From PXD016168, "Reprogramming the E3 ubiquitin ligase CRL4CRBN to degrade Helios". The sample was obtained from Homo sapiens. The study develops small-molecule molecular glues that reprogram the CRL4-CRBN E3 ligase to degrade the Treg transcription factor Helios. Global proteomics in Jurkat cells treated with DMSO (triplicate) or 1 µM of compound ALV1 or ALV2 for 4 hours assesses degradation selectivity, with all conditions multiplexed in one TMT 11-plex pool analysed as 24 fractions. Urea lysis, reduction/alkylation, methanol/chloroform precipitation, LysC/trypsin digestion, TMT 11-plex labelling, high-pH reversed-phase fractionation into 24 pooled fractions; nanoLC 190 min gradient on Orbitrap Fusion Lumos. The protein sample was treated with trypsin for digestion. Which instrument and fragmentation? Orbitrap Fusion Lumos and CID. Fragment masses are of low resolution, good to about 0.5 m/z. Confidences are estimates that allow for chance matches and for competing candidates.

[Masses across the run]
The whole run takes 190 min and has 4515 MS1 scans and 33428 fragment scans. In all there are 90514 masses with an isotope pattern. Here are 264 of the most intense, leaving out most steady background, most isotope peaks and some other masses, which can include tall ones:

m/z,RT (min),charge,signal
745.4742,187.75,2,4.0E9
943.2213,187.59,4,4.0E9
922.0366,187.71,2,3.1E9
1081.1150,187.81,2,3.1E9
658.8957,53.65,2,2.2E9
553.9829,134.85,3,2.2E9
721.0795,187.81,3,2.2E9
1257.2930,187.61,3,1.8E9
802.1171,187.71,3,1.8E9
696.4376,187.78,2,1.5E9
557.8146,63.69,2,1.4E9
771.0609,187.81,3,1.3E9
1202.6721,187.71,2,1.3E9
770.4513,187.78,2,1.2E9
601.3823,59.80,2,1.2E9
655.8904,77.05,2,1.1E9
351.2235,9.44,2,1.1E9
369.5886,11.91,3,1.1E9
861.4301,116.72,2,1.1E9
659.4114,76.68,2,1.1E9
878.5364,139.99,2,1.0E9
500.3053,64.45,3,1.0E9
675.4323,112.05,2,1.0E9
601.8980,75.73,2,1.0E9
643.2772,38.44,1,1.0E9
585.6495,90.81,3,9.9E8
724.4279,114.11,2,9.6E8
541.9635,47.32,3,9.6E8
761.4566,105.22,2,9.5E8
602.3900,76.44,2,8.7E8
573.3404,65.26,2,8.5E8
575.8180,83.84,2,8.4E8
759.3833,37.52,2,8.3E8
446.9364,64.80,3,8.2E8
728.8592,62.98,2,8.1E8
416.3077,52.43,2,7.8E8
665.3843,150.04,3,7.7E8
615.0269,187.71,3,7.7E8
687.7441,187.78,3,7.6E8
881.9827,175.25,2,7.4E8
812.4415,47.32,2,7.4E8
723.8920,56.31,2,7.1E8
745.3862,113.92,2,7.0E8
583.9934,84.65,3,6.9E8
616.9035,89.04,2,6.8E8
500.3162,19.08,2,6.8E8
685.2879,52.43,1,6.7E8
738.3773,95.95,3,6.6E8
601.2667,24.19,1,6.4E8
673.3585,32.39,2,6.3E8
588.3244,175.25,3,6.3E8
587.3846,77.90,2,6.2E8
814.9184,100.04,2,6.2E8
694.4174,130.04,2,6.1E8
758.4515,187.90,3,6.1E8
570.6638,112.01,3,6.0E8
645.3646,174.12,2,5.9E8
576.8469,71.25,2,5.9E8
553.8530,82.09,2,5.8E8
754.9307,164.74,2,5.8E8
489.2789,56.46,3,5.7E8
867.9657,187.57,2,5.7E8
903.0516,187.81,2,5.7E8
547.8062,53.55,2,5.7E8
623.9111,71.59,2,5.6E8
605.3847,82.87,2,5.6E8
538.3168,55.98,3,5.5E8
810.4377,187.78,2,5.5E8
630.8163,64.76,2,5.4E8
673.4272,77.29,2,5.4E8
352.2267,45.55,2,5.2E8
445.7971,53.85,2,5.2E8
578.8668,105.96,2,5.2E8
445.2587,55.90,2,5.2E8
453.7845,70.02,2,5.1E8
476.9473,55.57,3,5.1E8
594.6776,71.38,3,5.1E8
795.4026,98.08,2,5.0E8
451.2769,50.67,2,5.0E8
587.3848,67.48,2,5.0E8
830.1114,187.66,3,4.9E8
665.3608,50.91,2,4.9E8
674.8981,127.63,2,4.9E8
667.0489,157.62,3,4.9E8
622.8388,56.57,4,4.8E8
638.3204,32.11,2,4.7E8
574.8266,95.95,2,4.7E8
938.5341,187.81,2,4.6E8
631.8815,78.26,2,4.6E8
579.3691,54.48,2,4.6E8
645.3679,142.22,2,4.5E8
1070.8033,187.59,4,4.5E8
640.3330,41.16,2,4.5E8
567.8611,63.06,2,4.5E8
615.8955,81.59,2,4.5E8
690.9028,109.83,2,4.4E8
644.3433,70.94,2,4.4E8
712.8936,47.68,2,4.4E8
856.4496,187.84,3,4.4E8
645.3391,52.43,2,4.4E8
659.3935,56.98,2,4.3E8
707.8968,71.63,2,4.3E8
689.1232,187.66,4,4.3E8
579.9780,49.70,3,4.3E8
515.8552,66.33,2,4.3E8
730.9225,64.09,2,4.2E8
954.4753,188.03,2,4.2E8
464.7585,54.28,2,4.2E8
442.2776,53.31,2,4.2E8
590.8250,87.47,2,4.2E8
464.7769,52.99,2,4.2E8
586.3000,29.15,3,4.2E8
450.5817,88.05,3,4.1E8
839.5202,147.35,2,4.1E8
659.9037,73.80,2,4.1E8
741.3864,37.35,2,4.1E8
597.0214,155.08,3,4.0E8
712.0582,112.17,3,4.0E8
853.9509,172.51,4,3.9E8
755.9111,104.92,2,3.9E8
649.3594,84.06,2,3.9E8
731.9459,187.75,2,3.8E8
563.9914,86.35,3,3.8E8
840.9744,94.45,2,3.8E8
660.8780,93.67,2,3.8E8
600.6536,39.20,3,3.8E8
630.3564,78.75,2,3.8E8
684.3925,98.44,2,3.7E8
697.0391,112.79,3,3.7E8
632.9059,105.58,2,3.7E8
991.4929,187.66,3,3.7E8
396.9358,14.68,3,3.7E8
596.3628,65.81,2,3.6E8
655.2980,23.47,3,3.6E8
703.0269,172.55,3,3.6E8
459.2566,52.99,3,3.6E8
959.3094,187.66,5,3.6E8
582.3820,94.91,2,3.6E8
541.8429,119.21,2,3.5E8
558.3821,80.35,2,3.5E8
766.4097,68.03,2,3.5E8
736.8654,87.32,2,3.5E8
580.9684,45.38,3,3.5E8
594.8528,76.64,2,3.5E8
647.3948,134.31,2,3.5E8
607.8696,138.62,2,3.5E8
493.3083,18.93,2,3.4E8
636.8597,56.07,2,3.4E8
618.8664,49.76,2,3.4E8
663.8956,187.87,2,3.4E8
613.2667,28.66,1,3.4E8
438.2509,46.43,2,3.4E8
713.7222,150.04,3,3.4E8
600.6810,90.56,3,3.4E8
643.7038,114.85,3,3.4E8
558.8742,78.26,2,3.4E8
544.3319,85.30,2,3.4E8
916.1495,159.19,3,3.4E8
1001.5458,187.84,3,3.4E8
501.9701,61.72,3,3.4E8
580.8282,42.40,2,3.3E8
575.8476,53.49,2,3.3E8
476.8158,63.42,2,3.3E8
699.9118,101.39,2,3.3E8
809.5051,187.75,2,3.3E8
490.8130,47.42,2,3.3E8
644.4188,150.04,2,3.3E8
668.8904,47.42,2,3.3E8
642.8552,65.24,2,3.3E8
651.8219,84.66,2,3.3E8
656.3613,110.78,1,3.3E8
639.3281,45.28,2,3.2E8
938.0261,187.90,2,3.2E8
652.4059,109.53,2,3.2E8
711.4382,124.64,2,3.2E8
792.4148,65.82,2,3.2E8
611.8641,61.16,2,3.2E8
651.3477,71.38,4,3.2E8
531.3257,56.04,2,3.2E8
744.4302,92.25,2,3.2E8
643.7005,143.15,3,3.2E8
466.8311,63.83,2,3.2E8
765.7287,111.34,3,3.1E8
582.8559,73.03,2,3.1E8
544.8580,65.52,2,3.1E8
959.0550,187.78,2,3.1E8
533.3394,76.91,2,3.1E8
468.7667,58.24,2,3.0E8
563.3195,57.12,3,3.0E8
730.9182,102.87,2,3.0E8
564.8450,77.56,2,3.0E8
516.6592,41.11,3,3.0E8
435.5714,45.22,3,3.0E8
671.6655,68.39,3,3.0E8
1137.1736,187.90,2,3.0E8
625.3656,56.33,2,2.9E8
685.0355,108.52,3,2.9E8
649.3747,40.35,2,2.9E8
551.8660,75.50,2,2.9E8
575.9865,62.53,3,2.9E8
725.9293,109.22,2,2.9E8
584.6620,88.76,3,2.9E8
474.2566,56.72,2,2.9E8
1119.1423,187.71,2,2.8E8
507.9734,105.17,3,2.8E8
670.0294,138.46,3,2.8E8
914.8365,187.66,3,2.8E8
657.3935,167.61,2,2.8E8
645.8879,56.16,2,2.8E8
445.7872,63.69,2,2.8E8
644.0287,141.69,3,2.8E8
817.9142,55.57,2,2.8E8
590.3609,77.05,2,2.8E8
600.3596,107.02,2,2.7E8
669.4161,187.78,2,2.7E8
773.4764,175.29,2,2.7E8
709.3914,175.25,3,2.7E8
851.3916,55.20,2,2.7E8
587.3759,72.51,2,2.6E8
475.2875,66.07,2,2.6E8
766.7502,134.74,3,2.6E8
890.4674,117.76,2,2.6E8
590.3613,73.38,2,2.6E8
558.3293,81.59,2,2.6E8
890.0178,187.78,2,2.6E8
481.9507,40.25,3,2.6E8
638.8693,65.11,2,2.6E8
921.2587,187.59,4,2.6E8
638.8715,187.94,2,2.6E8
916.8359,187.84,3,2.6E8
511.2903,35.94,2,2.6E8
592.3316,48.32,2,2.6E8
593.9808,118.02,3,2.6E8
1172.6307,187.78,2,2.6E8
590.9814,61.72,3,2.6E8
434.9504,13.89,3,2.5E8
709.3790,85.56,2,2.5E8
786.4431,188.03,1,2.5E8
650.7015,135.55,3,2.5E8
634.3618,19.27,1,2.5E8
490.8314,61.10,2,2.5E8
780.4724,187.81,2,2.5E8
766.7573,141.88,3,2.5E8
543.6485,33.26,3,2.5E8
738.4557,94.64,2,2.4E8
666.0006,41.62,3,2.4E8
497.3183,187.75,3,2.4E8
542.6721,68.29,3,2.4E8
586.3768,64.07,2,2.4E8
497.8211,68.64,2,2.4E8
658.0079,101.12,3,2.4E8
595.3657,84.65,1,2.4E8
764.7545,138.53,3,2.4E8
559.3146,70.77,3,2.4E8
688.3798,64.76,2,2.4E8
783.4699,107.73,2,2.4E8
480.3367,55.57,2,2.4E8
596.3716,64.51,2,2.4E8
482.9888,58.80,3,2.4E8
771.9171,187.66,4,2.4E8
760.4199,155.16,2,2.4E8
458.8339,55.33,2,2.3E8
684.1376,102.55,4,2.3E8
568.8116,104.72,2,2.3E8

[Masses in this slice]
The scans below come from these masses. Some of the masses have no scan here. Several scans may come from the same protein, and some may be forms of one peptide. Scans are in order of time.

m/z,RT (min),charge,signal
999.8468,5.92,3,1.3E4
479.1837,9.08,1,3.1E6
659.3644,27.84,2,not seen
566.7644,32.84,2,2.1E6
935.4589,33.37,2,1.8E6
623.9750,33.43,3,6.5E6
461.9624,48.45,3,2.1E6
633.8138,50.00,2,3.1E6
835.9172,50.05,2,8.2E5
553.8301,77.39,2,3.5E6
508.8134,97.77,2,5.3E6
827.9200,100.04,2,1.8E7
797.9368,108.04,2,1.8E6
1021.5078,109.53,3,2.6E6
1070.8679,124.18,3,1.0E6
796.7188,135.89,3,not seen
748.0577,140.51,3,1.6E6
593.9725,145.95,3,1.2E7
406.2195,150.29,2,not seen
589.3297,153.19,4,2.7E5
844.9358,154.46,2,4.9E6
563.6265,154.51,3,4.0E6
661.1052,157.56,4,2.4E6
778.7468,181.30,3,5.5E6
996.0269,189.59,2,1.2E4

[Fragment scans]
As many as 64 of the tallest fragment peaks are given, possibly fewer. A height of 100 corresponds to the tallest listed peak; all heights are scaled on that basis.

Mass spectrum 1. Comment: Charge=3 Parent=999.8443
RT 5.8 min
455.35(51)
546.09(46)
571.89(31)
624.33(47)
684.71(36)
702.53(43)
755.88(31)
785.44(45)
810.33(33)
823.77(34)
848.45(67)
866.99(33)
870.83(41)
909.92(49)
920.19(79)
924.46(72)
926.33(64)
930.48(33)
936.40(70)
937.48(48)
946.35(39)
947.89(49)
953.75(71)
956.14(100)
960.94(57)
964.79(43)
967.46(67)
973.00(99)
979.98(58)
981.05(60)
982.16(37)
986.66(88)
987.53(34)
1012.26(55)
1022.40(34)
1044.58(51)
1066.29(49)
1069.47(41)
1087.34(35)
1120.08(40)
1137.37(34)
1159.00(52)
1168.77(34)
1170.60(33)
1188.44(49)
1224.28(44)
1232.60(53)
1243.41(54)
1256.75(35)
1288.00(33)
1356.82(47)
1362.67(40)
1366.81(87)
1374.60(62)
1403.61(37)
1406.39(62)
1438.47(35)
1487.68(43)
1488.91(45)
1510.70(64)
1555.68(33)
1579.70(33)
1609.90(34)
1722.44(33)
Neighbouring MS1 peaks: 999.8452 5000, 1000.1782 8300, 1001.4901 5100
Interpreted peaks: none
First choice: unassigned

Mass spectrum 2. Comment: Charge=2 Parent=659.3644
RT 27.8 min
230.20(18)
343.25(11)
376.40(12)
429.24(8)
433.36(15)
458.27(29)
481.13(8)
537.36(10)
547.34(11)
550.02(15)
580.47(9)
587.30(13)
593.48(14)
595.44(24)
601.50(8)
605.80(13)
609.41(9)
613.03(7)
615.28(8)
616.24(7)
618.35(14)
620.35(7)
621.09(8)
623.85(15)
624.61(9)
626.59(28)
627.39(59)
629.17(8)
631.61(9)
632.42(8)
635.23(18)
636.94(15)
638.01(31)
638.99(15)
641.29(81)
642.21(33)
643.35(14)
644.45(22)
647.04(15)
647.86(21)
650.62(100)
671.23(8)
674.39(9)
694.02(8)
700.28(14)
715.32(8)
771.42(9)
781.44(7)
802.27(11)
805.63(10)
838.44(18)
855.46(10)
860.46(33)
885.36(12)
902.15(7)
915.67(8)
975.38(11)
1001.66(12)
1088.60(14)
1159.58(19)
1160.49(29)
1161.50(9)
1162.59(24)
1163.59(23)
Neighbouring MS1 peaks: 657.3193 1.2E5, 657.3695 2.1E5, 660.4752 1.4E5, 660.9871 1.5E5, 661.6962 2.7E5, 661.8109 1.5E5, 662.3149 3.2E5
Interpreted peaks:
376.40 y1
433.36 y2
537.36 b3
547.34 y3
618.35 y4
650.62 precursor-H2O++
700.28 b4
771.42 b5
781.44 y5
838.44 y6
885.36 b6
1001.66 y7
First choice: (tmt)-SYGYANGK(tmt)
Chance of being right: 0.99
Also possible: -

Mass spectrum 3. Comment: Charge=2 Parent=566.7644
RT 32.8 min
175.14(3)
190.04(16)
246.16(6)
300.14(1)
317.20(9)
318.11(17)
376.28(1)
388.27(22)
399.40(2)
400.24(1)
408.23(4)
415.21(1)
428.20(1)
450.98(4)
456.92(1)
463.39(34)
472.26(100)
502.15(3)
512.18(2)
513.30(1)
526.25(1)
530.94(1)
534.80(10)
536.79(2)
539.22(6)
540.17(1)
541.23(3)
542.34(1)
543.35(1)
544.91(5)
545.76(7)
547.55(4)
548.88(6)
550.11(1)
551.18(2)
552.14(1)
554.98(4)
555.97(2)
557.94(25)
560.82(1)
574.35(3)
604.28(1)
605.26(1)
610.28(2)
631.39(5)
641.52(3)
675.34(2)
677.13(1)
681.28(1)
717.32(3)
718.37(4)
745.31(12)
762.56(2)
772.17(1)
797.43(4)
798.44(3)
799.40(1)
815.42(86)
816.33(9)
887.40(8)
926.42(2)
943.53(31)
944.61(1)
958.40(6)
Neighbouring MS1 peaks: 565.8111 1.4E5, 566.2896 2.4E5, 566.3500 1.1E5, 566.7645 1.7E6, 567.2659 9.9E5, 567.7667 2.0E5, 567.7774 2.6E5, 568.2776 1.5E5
Interpreted peaks:
175.14 y1
190.04 b1
246.16 y2
317.20 y3
318.11 b2
388.27 y4
408.23 y8++
463.39 y9-H2O++
472.26 y9++
502.15 b4
541.23 b5-H2O
542.34 b5-H2O 13C
557.94 precursor-H2O++
574.35 y5
631.39 y6
717.32 a6
718.37 y7
745.31 b6
797.43 y8-H2O
815.42 y8
887.40 b8
943.53 y9
944.61 y9 13C
958.40 b9
First choice: (ac)-M(ox)QPSGWAAAR
Chance of being right: 0.99
Also possible: -

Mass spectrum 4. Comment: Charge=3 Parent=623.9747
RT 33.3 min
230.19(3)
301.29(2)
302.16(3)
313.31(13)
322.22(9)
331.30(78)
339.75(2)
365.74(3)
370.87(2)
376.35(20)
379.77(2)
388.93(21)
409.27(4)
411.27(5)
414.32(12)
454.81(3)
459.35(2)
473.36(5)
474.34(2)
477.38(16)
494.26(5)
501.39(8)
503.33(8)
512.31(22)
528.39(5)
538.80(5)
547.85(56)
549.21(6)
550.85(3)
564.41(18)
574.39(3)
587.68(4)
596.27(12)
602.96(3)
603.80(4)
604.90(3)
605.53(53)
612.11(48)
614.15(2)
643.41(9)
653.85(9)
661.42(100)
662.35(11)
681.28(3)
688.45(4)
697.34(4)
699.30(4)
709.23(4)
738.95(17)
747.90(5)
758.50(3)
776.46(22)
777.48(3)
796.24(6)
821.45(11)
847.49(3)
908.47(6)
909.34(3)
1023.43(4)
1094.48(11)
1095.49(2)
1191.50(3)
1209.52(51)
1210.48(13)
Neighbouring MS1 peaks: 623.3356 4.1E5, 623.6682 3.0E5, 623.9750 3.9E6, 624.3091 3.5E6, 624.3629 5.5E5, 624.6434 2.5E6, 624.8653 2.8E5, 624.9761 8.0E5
Interpreted peaks:
301.29 b1
331.30 y4++ or b4++
376.35 y1
388.93 y5++
414.32 b2
454.81 b6++
459.35 y2-H2O
477.38 y2
501.39 b3
503.33 b7-H2O++
512.31 b7++
538.80 b8-H2O++
547.85 b8++
564.41 y3
596.27 b9-H2O++ or y9-H2O++
605.53 y9++ or b9++
643.41 b4-H2O or y4-H2O
653.85 b10++
661.42 y4 or b4
697.34 b11++
738.95 b12-H2O++
747.90 b12++
758.50 y5-H2O
776.46 y5
777.48 y5 13C
821.45 b5
847.49 y6
908.47 b6
909.34 b6 13C
1023.43 b7
1094.48 b8
1095.49 b8 13C
1209.52 b9 or y9
First choice: (tmt)-ALSC(cam)C(cam)SDADPSTK(tmt)
Chance of being right: 0.99
Also possible: -

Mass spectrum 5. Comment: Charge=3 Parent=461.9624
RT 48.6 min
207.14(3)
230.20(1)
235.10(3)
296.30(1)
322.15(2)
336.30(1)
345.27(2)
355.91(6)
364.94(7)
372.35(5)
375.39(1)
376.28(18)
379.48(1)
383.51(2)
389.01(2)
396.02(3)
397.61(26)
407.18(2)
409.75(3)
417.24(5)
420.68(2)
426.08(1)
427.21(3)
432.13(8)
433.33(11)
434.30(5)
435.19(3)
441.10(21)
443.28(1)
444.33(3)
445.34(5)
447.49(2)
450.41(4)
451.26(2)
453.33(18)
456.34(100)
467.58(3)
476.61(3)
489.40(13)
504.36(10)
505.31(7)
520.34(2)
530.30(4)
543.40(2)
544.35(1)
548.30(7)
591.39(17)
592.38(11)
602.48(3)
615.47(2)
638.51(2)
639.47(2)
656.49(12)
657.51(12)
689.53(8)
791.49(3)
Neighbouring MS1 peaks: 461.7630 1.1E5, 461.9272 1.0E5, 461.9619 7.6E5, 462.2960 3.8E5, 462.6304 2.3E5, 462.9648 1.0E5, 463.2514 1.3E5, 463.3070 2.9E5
Interpreted peaks:
364.94 y5++
376.28 y1
397.61 b5++
433.33 y2
441.10 b6++
456.34 precursor-H2O+++
504.36 y3
543.40 b3
544.35 b3 13C
591.39 y4
656.49 b4
First choice: (tmt)-VLTIHSAGK(tmt)
Chance of being right: 0.95
Also possible: -

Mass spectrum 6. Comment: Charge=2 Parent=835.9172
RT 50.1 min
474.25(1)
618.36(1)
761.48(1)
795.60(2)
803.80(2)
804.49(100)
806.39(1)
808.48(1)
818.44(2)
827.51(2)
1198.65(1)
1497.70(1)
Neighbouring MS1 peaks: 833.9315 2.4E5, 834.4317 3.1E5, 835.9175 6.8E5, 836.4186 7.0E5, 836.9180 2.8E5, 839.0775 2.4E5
Interpreted peaks:
474.25 y4
618.36 b3
First choice: (tmt)-FIQSEM(ox)SEAVER
Chance of being right: 0.60
Also possible: -

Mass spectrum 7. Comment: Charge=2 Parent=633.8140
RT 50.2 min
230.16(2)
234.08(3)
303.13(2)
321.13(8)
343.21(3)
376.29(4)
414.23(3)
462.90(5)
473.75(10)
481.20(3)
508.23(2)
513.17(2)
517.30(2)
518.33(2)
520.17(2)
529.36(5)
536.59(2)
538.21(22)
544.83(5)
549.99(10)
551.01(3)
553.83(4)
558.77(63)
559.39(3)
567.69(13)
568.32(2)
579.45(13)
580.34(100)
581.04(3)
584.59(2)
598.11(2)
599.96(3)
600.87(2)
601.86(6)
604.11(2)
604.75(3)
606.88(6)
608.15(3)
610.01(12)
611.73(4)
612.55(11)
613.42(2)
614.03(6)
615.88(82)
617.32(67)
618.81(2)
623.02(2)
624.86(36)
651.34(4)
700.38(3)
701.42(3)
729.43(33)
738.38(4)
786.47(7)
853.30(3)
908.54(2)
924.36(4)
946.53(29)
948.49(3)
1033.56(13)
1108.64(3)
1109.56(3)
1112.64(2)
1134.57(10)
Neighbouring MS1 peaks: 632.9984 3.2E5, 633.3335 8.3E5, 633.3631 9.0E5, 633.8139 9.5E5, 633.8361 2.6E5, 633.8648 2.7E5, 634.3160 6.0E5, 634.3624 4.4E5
Interpreted peaks:
234.08 y2
303.13 y3-H2O
321.13 y3
343.21 b1
414.23 b2
481.20 y4
520.17 y5-H2O
529.36 b3
538.21 y5
624.86 precursor-H2O++
651.34 y6
729.43 b5
738.38 y7
786.47 b6
853.30 y8
924.36 y9
946.53 b7
1033.56 b8
1134.57 b9
First choice: (tmt)-IADSIGC(cam)STN
Chance of being right: 0.99
Also possible: -

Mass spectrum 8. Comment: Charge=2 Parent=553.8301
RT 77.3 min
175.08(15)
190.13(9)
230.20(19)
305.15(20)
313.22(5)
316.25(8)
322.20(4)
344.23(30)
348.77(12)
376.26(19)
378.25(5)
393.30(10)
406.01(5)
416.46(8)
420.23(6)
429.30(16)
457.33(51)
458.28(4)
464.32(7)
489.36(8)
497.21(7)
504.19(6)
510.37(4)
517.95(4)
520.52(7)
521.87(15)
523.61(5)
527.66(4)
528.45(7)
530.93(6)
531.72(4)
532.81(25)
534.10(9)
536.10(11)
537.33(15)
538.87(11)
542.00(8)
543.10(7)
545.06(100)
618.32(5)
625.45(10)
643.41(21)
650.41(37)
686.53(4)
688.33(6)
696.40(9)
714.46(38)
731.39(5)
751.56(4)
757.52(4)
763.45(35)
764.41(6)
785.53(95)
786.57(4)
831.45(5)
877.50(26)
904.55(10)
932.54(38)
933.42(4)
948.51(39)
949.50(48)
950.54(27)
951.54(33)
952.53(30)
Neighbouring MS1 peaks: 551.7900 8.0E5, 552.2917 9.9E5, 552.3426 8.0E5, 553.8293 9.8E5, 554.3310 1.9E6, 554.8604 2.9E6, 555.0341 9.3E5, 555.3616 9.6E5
Interpreted peaks:
175.08 y1
305.15 y2-NH3
316.25 a1
322.20 y2
344.23 b1
376.26 y3-NH3
393.30 y3
429.30 a2
457.33 b2
458.28 b2 13C
464.32 y4
528.45 a3
545.06 precursor-H2O++
625.45 b4-H2O
643.41 b4
650.41 y6
686.53 a5
696.40 b5-H2O
714.46 b5
757.52 a6
763.45 y7
764.41 y7 13C
785.53 b6
786.57 b6 13C
904.55 a7
932.54 b7
933.42 b7 13C
First choice: (tmt)-NLVSAAFR
Chance of being right: 0.99
Also possible: -

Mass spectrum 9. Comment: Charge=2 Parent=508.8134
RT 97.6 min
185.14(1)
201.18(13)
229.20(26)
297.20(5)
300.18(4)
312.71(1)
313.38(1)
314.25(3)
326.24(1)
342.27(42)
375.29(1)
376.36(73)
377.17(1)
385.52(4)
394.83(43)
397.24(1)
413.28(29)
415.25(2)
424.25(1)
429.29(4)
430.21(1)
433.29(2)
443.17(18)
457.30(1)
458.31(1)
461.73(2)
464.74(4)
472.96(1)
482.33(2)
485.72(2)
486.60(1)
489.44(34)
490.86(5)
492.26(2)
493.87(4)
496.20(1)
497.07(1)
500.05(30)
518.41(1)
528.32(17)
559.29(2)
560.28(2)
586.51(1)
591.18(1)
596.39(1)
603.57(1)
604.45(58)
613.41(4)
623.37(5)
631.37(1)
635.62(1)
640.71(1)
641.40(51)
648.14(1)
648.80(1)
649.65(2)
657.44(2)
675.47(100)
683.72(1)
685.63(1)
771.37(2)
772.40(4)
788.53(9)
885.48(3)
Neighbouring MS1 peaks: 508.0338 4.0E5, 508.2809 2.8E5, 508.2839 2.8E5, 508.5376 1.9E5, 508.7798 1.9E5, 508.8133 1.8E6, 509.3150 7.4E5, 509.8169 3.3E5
Interpreted peaks:
201.18 a2
229.20 b2
314.25 a3
342.27 b3
376.36 y1
377.17 y1 13C
394.83 y5++
413.28 b4
489.44 y2
500.05 precursor-H2O++
528.32 b5
604.45 y3
613.41 a6
623.37 b6-H2O
641.40 b6
657.44 y4-H2O
675.47 y4
788.53 y5
First choice: DLIADLK(tmt)
Chance of being right: 0.99
Also possible: -

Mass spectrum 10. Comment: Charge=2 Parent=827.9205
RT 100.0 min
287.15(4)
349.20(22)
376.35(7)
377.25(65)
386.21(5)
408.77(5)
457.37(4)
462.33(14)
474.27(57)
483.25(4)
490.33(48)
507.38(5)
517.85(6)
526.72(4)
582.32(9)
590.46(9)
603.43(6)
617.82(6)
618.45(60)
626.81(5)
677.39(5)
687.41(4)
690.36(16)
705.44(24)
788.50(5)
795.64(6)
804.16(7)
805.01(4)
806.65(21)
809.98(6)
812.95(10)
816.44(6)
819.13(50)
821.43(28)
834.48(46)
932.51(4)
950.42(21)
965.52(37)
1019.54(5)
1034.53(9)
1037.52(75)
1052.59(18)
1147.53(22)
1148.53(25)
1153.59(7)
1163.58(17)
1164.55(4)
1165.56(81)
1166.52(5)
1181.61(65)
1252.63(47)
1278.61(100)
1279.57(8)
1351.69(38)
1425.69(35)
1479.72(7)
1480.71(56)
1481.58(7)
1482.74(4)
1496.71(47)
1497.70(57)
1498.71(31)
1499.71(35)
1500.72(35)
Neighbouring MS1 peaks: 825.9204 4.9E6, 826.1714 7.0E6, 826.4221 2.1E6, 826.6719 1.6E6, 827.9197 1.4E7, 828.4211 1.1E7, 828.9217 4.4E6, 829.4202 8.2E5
Interpreted peaks:
287.15 y2-NH3
349.20 a1
377.25 b1
386.21 y3-NH3
457.37 y4-NH3
462.33 a2
474.27 y4
490.33 b2
590.46 a3
603.43 y5
618.45 b3
677.39 a4
687.41 b4-H2O
690.36 y6
705.44 b4
816.44 b5-H2O
819.13 precursor-H2O++
821.43 y7
834.48 b5
932.51 y8-H2O
950.42 y8
965.52 b6
1019.54 y9-H2O
1034.53 b7-H2O
1037.52 y9
1052.59 b7
1147.53 y10-H2O
1148.53 y10-NH3
1153.59 a8
1163.58 b8-H2O
1165.56 y10
1166.52 y10 13C
1181.61 b8
1252.63 b9
1278.61 y11
1279.57 y11 13C
1351.69 b10
1480.71 b11
1481.58 b11 13C
First choice: (tmt)-FIQSEMSEAVER
Chance of being right: 0.99
Also possible: -

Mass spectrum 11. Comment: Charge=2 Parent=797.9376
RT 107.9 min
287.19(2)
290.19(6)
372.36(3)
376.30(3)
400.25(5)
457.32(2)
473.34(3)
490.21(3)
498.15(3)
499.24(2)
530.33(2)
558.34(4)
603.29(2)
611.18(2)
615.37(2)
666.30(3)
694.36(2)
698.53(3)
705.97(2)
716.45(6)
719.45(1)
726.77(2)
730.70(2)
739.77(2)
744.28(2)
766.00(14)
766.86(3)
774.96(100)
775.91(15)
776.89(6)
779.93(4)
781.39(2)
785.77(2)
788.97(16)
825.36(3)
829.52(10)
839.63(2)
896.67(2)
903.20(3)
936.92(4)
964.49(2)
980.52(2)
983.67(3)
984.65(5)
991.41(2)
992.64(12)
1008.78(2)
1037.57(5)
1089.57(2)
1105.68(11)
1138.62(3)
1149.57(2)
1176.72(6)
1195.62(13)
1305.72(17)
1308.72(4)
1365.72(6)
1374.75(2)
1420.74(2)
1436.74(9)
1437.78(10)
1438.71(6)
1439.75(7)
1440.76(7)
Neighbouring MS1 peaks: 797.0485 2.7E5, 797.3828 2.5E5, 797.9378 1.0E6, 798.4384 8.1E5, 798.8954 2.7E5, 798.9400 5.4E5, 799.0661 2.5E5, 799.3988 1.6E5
Interpreted peaks:
287.19 b1
290.19 y2
372.36 a2
400.25 b2
457.32 b3
490.21 y4
530.33 a4
558.34 b4
615.37 b5
698.53 b6-H2O
716.45 b6
788.97 precursor-H2O++
829.52 b7
980.52 y8
992.64 b8
1037.57 y9
1105.68 b9
1138.62 y10
1176.72 b10
1195.62 y11
1305.72 b11
1308.72 y12
1420.74 b12
First choice: (tmt)-GLGTGTLYIAES(fo)R
Chance of being right: 0.90
Also possible: -

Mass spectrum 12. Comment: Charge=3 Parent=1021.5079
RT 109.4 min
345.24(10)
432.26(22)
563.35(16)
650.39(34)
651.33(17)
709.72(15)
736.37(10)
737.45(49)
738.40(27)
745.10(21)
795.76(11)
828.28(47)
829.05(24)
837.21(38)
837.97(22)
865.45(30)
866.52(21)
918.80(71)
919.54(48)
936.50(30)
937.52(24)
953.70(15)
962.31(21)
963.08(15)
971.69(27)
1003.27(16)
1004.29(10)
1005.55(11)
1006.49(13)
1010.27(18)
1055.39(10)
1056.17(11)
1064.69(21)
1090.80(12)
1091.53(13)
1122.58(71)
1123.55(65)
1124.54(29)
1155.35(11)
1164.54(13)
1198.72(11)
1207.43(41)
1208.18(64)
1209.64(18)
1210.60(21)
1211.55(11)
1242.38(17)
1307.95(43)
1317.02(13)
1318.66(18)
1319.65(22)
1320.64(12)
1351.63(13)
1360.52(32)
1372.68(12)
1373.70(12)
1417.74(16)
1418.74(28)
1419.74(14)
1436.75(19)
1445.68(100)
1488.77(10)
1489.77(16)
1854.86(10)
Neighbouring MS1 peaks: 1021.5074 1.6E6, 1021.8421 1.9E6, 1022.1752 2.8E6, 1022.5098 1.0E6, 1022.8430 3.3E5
Interpreted peaks:
345.24 y3
432.26 y4
563.35 y5
650.39 y6
651.33 y6 13C
736.37 b5
737.45 y7 or y14++
745.10 b13++
795.76 b14++
837.21 b15-H2O++
865.45 y8
866.52 y8 13C
918.80 b16-H2O++
936.50 y9
1005.55 y10-H2O
1006.49 y10-NH3
1090.80 b20-H2O++
1122.58 y11 or b9
1164.54 y23++
1207.43 b22++
1209.64 y12
1318.66 b11
1372.68 y13
1373.70 y13 13C
1417.74 b12
1488.77 b13
First choice: (tmt)-QGYSANNGTPVVATTYSVSAQSSMSGIR
Chance of being right: 0.99
Also possible: -

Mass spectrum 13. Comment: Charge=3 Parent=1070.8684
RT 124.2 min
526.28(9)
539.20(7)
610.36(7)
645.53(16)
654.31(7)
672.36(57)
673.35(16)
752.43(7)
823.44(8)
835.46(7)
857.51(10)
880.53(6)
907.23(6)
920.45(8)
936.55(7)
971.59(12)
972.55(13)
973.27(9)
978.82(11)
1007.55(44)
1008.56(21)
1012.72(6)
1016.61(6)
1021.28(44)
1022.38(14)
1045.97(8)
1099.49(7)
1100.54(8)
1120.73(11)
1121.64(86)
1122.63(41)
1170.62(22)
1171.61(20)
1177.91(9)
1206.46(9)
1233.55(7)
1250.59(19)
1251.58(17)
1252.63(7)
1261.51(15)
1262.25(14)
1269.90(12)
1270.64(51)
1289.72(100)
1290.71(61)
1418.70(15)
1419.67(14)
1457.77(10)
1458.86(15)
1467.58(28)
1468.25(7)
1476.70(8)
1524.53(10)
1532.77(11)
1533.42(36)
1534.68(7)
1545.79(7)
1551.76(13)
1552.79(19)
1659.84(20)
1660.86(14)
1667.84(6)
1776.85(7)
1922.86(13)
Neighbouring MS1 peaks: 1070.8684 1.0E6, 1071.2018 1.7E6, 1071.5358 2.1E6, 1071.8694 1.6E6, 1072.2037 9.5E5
Interpreted peaks:
645.53 b10++
654.31 y6-H2O
672.36 y6
673.35 y6 13C
835.46 b5
857.51 y8
936.55 b6
971.59 y9 or b17++
1007.55 b7
1008.56 b7 13C
1021.28 b18++
1099.49 y10
1120.73 b20++
1121.64 b8
1122.63 b8 13C
1170.62 y11
1171.61 y11 13C
1177.91 b21++
1206.46 b22++
1289.72 b10
1290.71 b10 13C
1457.77 b12
1532.77 b28++
1534.68 y15-NH3
1551.76 y15
1659.84 b14
1660.86 b14 13C
First choice: (tmt)-YLQSNTANPAPASDPGQVAQNGQPDSIIQ
Chance of being right: 0.90
Also possible: -

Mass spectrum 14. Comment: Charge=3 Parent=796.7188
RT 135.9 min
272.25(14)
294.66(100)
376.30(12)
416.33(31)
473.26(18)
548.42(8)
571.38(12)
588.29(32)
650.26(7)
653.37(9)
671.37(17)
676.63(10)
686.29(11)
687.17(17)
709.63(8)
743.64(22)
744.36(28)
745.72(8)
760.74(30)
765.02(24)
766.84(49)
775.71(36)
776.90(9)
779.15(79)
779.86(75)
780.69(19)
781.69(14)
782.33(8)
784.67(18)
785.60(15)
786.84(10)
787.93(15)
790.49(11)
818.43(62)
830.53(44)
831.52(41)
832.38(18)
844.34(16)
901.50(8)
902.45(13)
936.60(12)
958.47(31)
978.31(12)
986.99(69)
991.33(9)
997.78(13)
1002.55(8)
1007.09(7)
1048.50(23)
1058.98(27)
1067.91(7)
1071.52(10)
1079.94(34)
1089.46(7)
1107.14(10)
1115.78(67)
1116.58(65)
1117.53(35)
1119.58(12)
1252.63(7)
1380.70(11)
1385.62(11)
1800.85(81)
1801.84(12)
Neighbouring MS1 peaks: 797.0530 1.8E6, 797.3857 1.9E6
Interpreted peaks:
272.25 y2
294.66 y4++
416.33 b1
473.26 b2
571.38 y4-NH3
588.29 y4
650.26 y11++
653.37 b4-H2O or b10-H2O++
671.37 b4
686.29 y5-NH3
790.49 a5
818.43 b5
844.34 y7-NH3
958.47 y17++
986.99 y18++
991.33 y8-NH3
1002.55 b7
1048.50 y9-NH3
1058.98 b17++
1071.52 b8-H2O
1089.46 b8
1119.58 y10-NH3
1252.63 b9
1380.70 b11
1800.85 b15
1801.84 b15 13C
First choice: (tmt)-WGPTFPSSYAGFSADC(cam)RPR
Chance of being right: 0.99
Also possible: -

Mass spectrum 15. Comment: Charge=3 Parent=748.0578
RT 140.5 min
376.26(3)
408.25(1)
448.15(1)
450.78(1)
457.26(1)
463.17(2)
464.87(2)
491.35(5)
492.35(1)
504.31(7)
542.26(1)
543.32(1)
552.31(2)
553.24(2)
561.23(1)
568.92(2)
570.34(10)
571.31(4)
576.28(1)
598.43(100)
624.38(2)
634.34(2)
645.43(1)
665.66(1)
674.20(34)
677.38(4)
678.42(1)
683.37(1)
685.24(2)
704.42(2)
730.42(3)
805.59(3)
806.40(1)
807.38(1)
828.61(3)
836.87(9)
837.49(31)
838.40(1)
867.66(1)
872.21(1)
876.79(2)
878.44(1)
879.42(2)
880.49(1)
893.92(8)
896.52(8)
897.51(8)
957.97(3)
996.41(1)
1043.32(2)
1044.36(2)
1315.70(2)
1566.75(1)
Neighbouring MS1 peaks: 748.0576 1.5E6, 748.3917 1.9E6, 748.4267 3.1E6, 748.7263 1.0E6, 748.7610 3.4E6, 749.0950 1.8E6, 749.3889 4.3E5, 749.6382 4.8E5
Interpreted peaks:
376.26 y1
491.35 y2
492.35 y2 13C
552.31 b5-H2O
570.34 b5
571.31 b5 13C
674.20 y9++
677.38 y3
678.42 y3 13C
836.87 y12++
879.42 b8-NH3
880.49 b8-NH3 13C
893.92 y13++
896.52 b8
957.97 y14++
First choice: NTIQLPTQPLNSEEWDK(tmt)
Chance of being right: 0.99
Also possible: -

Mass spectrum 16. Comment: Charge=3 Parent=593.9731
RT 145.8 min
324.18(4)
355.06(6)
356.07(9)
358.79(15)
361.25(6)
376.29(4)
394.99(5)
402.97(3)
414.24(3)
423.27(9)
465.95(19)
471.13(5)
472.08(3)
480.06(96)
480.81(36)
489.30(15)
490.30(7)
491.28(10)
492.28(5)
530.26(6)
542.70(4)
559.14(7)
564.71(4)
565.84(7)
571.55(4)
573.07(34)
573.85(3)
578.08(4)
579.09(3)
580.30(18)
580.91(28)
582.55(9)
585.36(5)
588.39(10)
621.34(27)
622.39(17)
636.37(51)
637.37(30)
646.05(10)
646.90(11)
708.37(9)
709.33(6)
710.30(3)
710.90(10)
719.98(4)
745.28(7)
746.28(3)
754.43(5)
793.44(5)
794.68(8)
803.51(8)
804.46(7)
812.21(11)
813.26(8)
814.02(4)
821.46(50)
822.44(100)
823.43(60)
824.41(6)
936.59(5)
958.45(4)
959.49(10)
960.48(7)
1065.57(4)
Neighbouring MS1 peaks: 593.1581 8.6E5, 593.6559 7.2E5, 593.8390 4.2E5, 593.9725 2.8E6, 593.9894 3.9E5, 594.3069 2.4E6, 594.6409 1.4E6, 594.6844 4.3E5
Interpreted peaks:
361.25 y3
480.06 b6++ or y7++
489.30 y4
573.07 b7++
580.30 y9++
588.39 precursor-H2O+++
621.34 b3
636.37 y5
708.37 b4
793.44 a5
803.51 b11++ or b5-H2O
821.46 b5
822.44 y6
823.43 y6 13C
958.45 b6
959.49 y7
960.48 y7 13C
First choice: (tmt)-EFDSLHWFQSVR
Chance of being right: 0.99
Also possible: -

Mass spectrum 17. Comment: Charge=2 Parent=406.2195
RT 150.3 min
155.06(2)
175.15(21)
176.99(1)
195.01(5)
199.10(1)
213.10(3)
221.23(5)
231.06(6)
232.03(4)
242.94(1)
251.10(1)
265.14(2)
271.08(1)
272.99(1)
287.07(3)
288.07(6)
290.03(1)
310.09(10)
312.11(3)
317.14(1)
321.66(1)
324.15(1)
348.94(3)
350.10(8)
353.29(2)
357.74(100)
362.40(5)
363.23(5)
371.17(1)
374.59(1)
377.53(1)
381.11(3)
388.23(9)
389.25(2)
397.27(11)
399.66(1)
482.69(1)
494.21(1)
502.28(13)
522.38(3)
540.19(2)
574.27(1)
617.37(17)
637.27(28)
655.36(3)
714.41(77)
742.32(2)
Interpreted peaks: none
First choice: not identified

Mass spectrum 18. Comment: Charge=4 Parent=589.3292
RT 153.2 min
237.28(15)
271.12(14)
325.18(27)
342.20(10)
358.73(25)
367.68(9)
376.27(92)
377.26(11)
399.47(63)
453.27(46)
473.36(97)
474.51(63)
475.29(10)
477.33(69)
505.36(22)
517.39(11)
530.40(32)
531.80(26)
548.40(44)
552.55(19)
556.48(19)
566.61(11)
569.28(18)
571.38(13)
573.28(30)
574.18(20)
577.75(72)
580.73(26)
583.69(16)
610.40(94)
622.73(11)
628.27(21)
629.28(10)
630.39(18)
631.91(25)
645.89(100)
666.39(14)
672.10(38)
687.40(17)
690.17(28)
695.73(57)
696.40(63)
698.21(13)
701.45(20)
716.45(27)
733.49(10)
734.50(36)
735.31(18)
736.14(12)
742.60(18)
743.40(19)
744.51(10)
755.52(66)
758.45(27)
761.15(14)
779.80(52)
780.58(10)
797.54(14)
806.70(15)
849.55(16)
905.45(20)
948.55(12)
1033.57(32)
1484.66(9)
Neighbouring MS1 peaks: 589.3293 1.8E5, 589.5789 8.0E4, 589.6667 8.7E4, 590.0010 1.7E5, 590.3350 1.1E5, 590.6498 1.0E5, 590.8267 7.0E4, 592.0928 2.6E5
Interpreted peaks:
376.27 y1
377.26 y1 13C
473.36 b8++
569.28 b5-H2O
690.17 b13-H2O++
716.45 b6
742.60 y5
948.55 y17++
First choice: (tmt)-ASAGAEQTPGPLSQ(deam)SPGLVK(tmt)
Chance of being right: 0.55
Also possible: (tmt)-ASAGAEQ(deam)TPGPLSQSPGLVK(tmt) - 0.10

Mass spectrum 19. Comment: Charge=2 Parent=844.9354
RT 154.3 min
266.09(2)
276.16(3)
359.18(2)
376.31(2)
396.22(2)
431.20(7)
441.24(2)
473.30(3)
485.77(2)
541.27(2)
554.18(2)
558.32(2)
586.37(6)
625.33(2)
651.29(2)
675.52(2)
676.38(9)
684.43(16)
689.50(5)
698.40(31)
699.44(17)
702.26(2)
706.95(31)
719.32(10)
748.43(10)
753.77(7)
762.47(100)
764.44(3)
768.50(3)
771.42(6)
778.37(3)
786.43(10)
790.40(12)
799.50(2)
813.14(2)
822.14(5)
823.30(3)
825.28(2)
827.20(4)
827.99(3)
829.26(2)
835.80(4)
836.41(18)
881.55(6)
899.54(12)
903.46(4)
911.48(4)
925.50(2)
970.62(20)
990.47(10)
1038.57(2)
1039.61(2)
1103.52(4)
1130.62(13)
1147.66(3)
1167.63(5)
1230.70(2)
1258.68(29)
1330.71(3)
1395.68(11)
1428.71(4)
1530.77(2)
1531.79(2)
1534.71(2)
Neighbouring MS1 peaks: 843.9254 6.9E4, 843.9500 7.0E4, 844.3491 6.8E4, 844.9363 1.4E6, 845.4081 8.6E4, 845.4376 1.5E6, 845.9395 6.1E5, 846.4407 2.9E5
Interpreted peaks:
276.16 y2-H2O
359.18 b1
431.20 y3
473.30 b2
541.27 y4-H2O
558.32 a3
586.37 b3
698.40 b10++
699.44 b4
719.32 y5
762.47 b11++
768.50 b5-H2O
786.43 b5
790.40 y6
881.55 b6-H2O
899.54 b6
903.46 y7
970.62 b7
990.47 y8
1103.52 y9
1130.62 b8
1230.70 a9
1258.68 b9
1330.71 y11
1395.68 b10
First choice: (tmt)-ENLLSLAC(cam)QHQF
Chance of being right: 0.99
Also possible: -

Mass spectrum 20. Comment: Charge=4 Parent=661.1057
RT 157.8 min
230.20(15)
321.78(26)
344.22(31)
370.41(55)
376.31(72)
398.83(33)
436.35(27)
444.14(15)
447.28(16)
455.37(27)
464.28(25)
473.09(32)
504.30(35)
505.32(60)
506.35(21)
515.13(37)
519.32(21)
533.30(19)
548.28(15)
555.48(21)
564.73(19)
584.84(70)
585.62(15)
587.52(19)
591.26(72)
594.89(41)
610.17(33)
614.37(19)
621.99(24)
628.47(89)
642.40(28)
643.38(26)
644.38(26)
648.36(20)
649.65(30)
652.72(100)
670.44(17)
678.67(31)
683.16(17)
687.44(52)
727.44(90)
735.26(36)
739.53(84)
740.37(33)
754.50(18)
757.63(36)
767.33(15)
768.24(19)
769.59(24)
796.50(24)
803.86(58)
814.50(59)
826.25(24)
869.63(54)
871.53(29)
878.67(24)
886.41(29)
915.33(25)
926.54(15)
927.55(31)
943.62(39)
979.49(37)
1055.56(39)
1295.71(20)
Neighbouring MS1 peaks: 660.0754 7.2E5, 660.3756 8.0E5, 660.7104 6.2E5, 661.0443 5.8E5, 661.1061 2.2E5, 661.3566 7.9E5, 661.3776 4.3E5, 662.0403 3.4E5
Interpreted peaks:
321.78 y3++
376.31 y1
436.35 b7++
505.32 y2
506.35 y2 13C
533.30 b3
564.73 b9++
587.52 y8++
591.26 y14+++
610.17 y15+++
621.99 b11++
642.40 y3
670.44 b4
678.67 b12++
735.26 b13++
739.53 y4
740.37 y4 13C
757.63 y12++
769.59 b14-H2O++
796.50 b6-H2O
814.50 b6
871.53 b7
878.67 b16++
886.41 y5 or y14++
First choice: (tmt)-VFGHSGGPC(cam)GGLLSLSFPHEK(tmt)
Chance of being right: 0.99
Also possible: -

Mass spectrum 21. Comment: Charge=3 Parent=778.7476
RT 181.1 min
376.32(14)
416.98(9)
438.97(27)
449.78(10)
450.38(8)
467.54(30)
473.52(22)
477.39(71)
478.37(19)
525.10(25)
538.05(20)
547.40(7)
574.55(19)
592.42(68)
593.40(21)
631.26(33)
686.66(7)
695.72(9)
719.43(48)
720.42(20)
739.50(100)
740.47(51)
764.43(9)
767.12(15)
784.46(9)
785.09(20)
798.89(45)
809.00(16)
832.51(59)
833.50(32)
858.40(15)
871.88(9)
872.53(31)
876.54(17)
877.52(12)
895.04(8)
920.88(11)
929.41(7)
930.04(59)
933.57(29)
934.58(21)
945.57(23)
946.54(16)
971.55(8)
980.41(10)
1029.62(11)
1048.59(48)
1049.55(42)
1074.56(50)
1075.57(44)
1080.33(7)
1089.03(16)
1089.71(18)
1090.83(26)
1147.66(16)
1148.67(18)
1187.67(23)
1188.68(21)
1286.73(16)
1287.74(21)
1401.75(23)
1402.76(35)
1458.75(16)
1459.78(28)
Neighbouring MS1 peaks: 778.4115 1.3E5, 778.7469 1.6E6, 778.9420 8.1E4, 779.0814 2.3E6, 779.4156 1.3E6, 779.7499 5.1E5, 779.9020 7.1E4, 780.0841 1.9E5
Interpreted peaks:
376.32 y1
438.97 y5++
467.54 y6++
477.39 y2
478.37 y2 13C
525.10 y7++
538.05 b8++
547.40 b3
574.55 y8++
592.42 y3
593.40 y3 13C
631.26 y9++
686.66 y10-H2O++
695.72 y10++
719.43 b5
720.42 b5 13C
739.50 y4
740.47 y4 13C
798.89 b13++
832.51 b6
833.50 b6 13C
871.88 b14++
876.54 y5
877.52 y5 13C
929.41 b15++
933.57 y6
934.58 y6 13C
945.57 b7
946.54 b7 13C
980.41 b16++
1048.59 y7
1074.56 b8
1147.66 y8
1187.67 b9
1188.68 b9 13C
1286.73 b10
1401.75 b11
1458.75 b12
First choice: (tmt)-STEGDILELVDGHFDTK(tmt)
Chance of being right: 0.99
Also possible: -

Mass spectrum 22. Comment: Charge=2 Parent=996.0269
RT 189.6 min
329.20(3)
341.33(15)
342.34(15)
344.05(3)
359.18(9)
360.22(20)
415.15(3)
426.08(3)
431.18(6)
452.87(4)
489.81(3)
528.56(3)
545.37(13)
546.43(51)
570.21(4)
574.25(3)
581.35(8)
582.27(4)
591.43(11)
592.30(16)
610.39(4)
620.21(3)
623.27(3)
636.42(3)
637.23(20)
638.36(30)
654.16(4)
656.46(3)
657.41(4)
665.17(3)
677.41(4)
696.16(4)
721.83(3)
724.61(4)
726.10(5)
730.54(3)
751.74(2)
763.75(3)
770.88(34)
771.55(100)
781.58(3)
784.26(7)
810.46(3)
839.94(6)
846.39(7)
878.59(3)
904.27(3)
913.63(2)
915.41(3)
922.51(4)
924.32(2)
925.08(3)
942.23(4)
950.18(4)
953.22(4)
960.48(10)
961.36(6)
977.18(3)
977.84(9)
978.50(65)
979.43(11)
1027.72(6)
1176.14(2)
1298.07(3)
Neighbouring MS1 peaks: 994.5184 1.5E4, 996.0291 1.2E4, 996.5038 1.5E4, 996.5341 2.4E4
Interpreted peaks: none
First choice: no confident match

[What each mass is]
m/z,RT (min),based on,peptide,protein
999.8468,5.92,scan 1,unknown,-
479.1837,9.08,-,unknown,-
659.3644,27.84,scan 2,(tmt)-SYGYANGK(tmt),CCDC34
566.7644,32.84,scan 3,(ac)-M(ox)QPSGWAAAR,PARP16
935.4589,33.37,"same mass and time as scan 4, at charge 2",(tmt)-ALSC(cam)C(cam)SDADPSTK(tmt),GLO1
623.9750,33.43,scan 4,(tmt)-ALSC(cam)C(cam)SDADPSTK(tmt),GLO1
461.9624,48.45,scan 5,(tmt)-VLTIHSAGK(tmt),PARP16
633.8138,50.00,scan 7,(tmt)-IADSIGC(cam)STN,ENOPH1
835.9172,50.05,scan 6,(tmt)-FIQSEM(ox)SEAVER (uncertain),"PRRC2B, if the peptide is right"
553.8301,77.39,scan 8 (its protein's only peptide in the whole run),(tmt)-NLVSAAFR,SLC1A5 (rests on one peptide)
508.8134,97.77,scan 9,DLIADLK(tmt),ANXA6
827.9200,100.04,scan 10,(tmt)-FIQSEMSEAVER,PRRC2B
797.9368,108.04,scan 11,(tmt)-GLGTGTLYIAES(fo)R,CLNS1A
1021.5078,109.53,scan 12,(tmt)-QGYSANNGTPVVATTYSVSAQSSMSGIR,NUDT3
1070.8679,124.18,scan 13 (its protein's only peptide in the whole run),(tmt)-YLQSNTANPAPASDPGQVAQNGQPDSIIQ,NAIF1 (rests on one peptide)
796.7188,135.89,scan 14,(tmt)-WGPTFPSSYAGFSADC(cam)RPR,CCDC34
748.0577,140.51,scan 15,NTIQLPTQPLNSEEWDK(tmt),PRORP
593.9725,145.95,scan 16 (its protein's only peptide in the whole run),(tmt)-EFDSLHWFQSVR,WASHC4 (rests on one peptide)
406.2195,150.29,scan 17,unknown,-
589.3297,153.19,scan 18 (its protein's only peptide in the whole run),(tmt)-ASAGAEQTPGPLSQ(deam)SPGLVK(tmt) (uncertain),"NSD1, if the peptide is right (rests on one peptide)"
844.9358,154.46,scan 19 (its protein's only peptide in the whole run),(tmt)-ENLLSLAC(cam)QHQF,ARIH2 (rests on one peptide)
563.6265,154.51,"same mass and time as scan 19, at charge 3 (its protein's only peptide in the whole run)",(tmt)-ENLLSLAC(cam)QHQF,ARIH2 (rests on one peptide)
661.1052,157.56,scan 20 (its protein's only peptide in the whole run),(tmt)-VFGHSGGPC(cam)GGLLSLSFPHEK(tmt),ARHGEF39 (rests on one peptide)
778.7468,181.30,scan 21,(tmt)-STEGDILELVDGHFDTK(tmt),ENOPH1
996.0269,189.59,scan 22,unknown,-

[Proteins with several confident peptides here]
- Scans 2 and 14: 2 peptides of Coiled-coil domain-containing protein 34 (CCDC34, Q96HJ3). These scans cover residues 7-25 and 293-300 of its 373 residues.
- Scans 3 and 5: 2 peptides of Protein mono-ADP-ribosyltransferase PARP16 (PARP16, Q8N5Y8). These scans cover residues 1-10 and 94-102 of its 322 residues.
- Scans 7 and 21: 2 peptides of Enolase-phosphatase E1 (ENOPH1, Q9UHY7). These scans cover residues 167-183 and 196-205 of its 261 residues.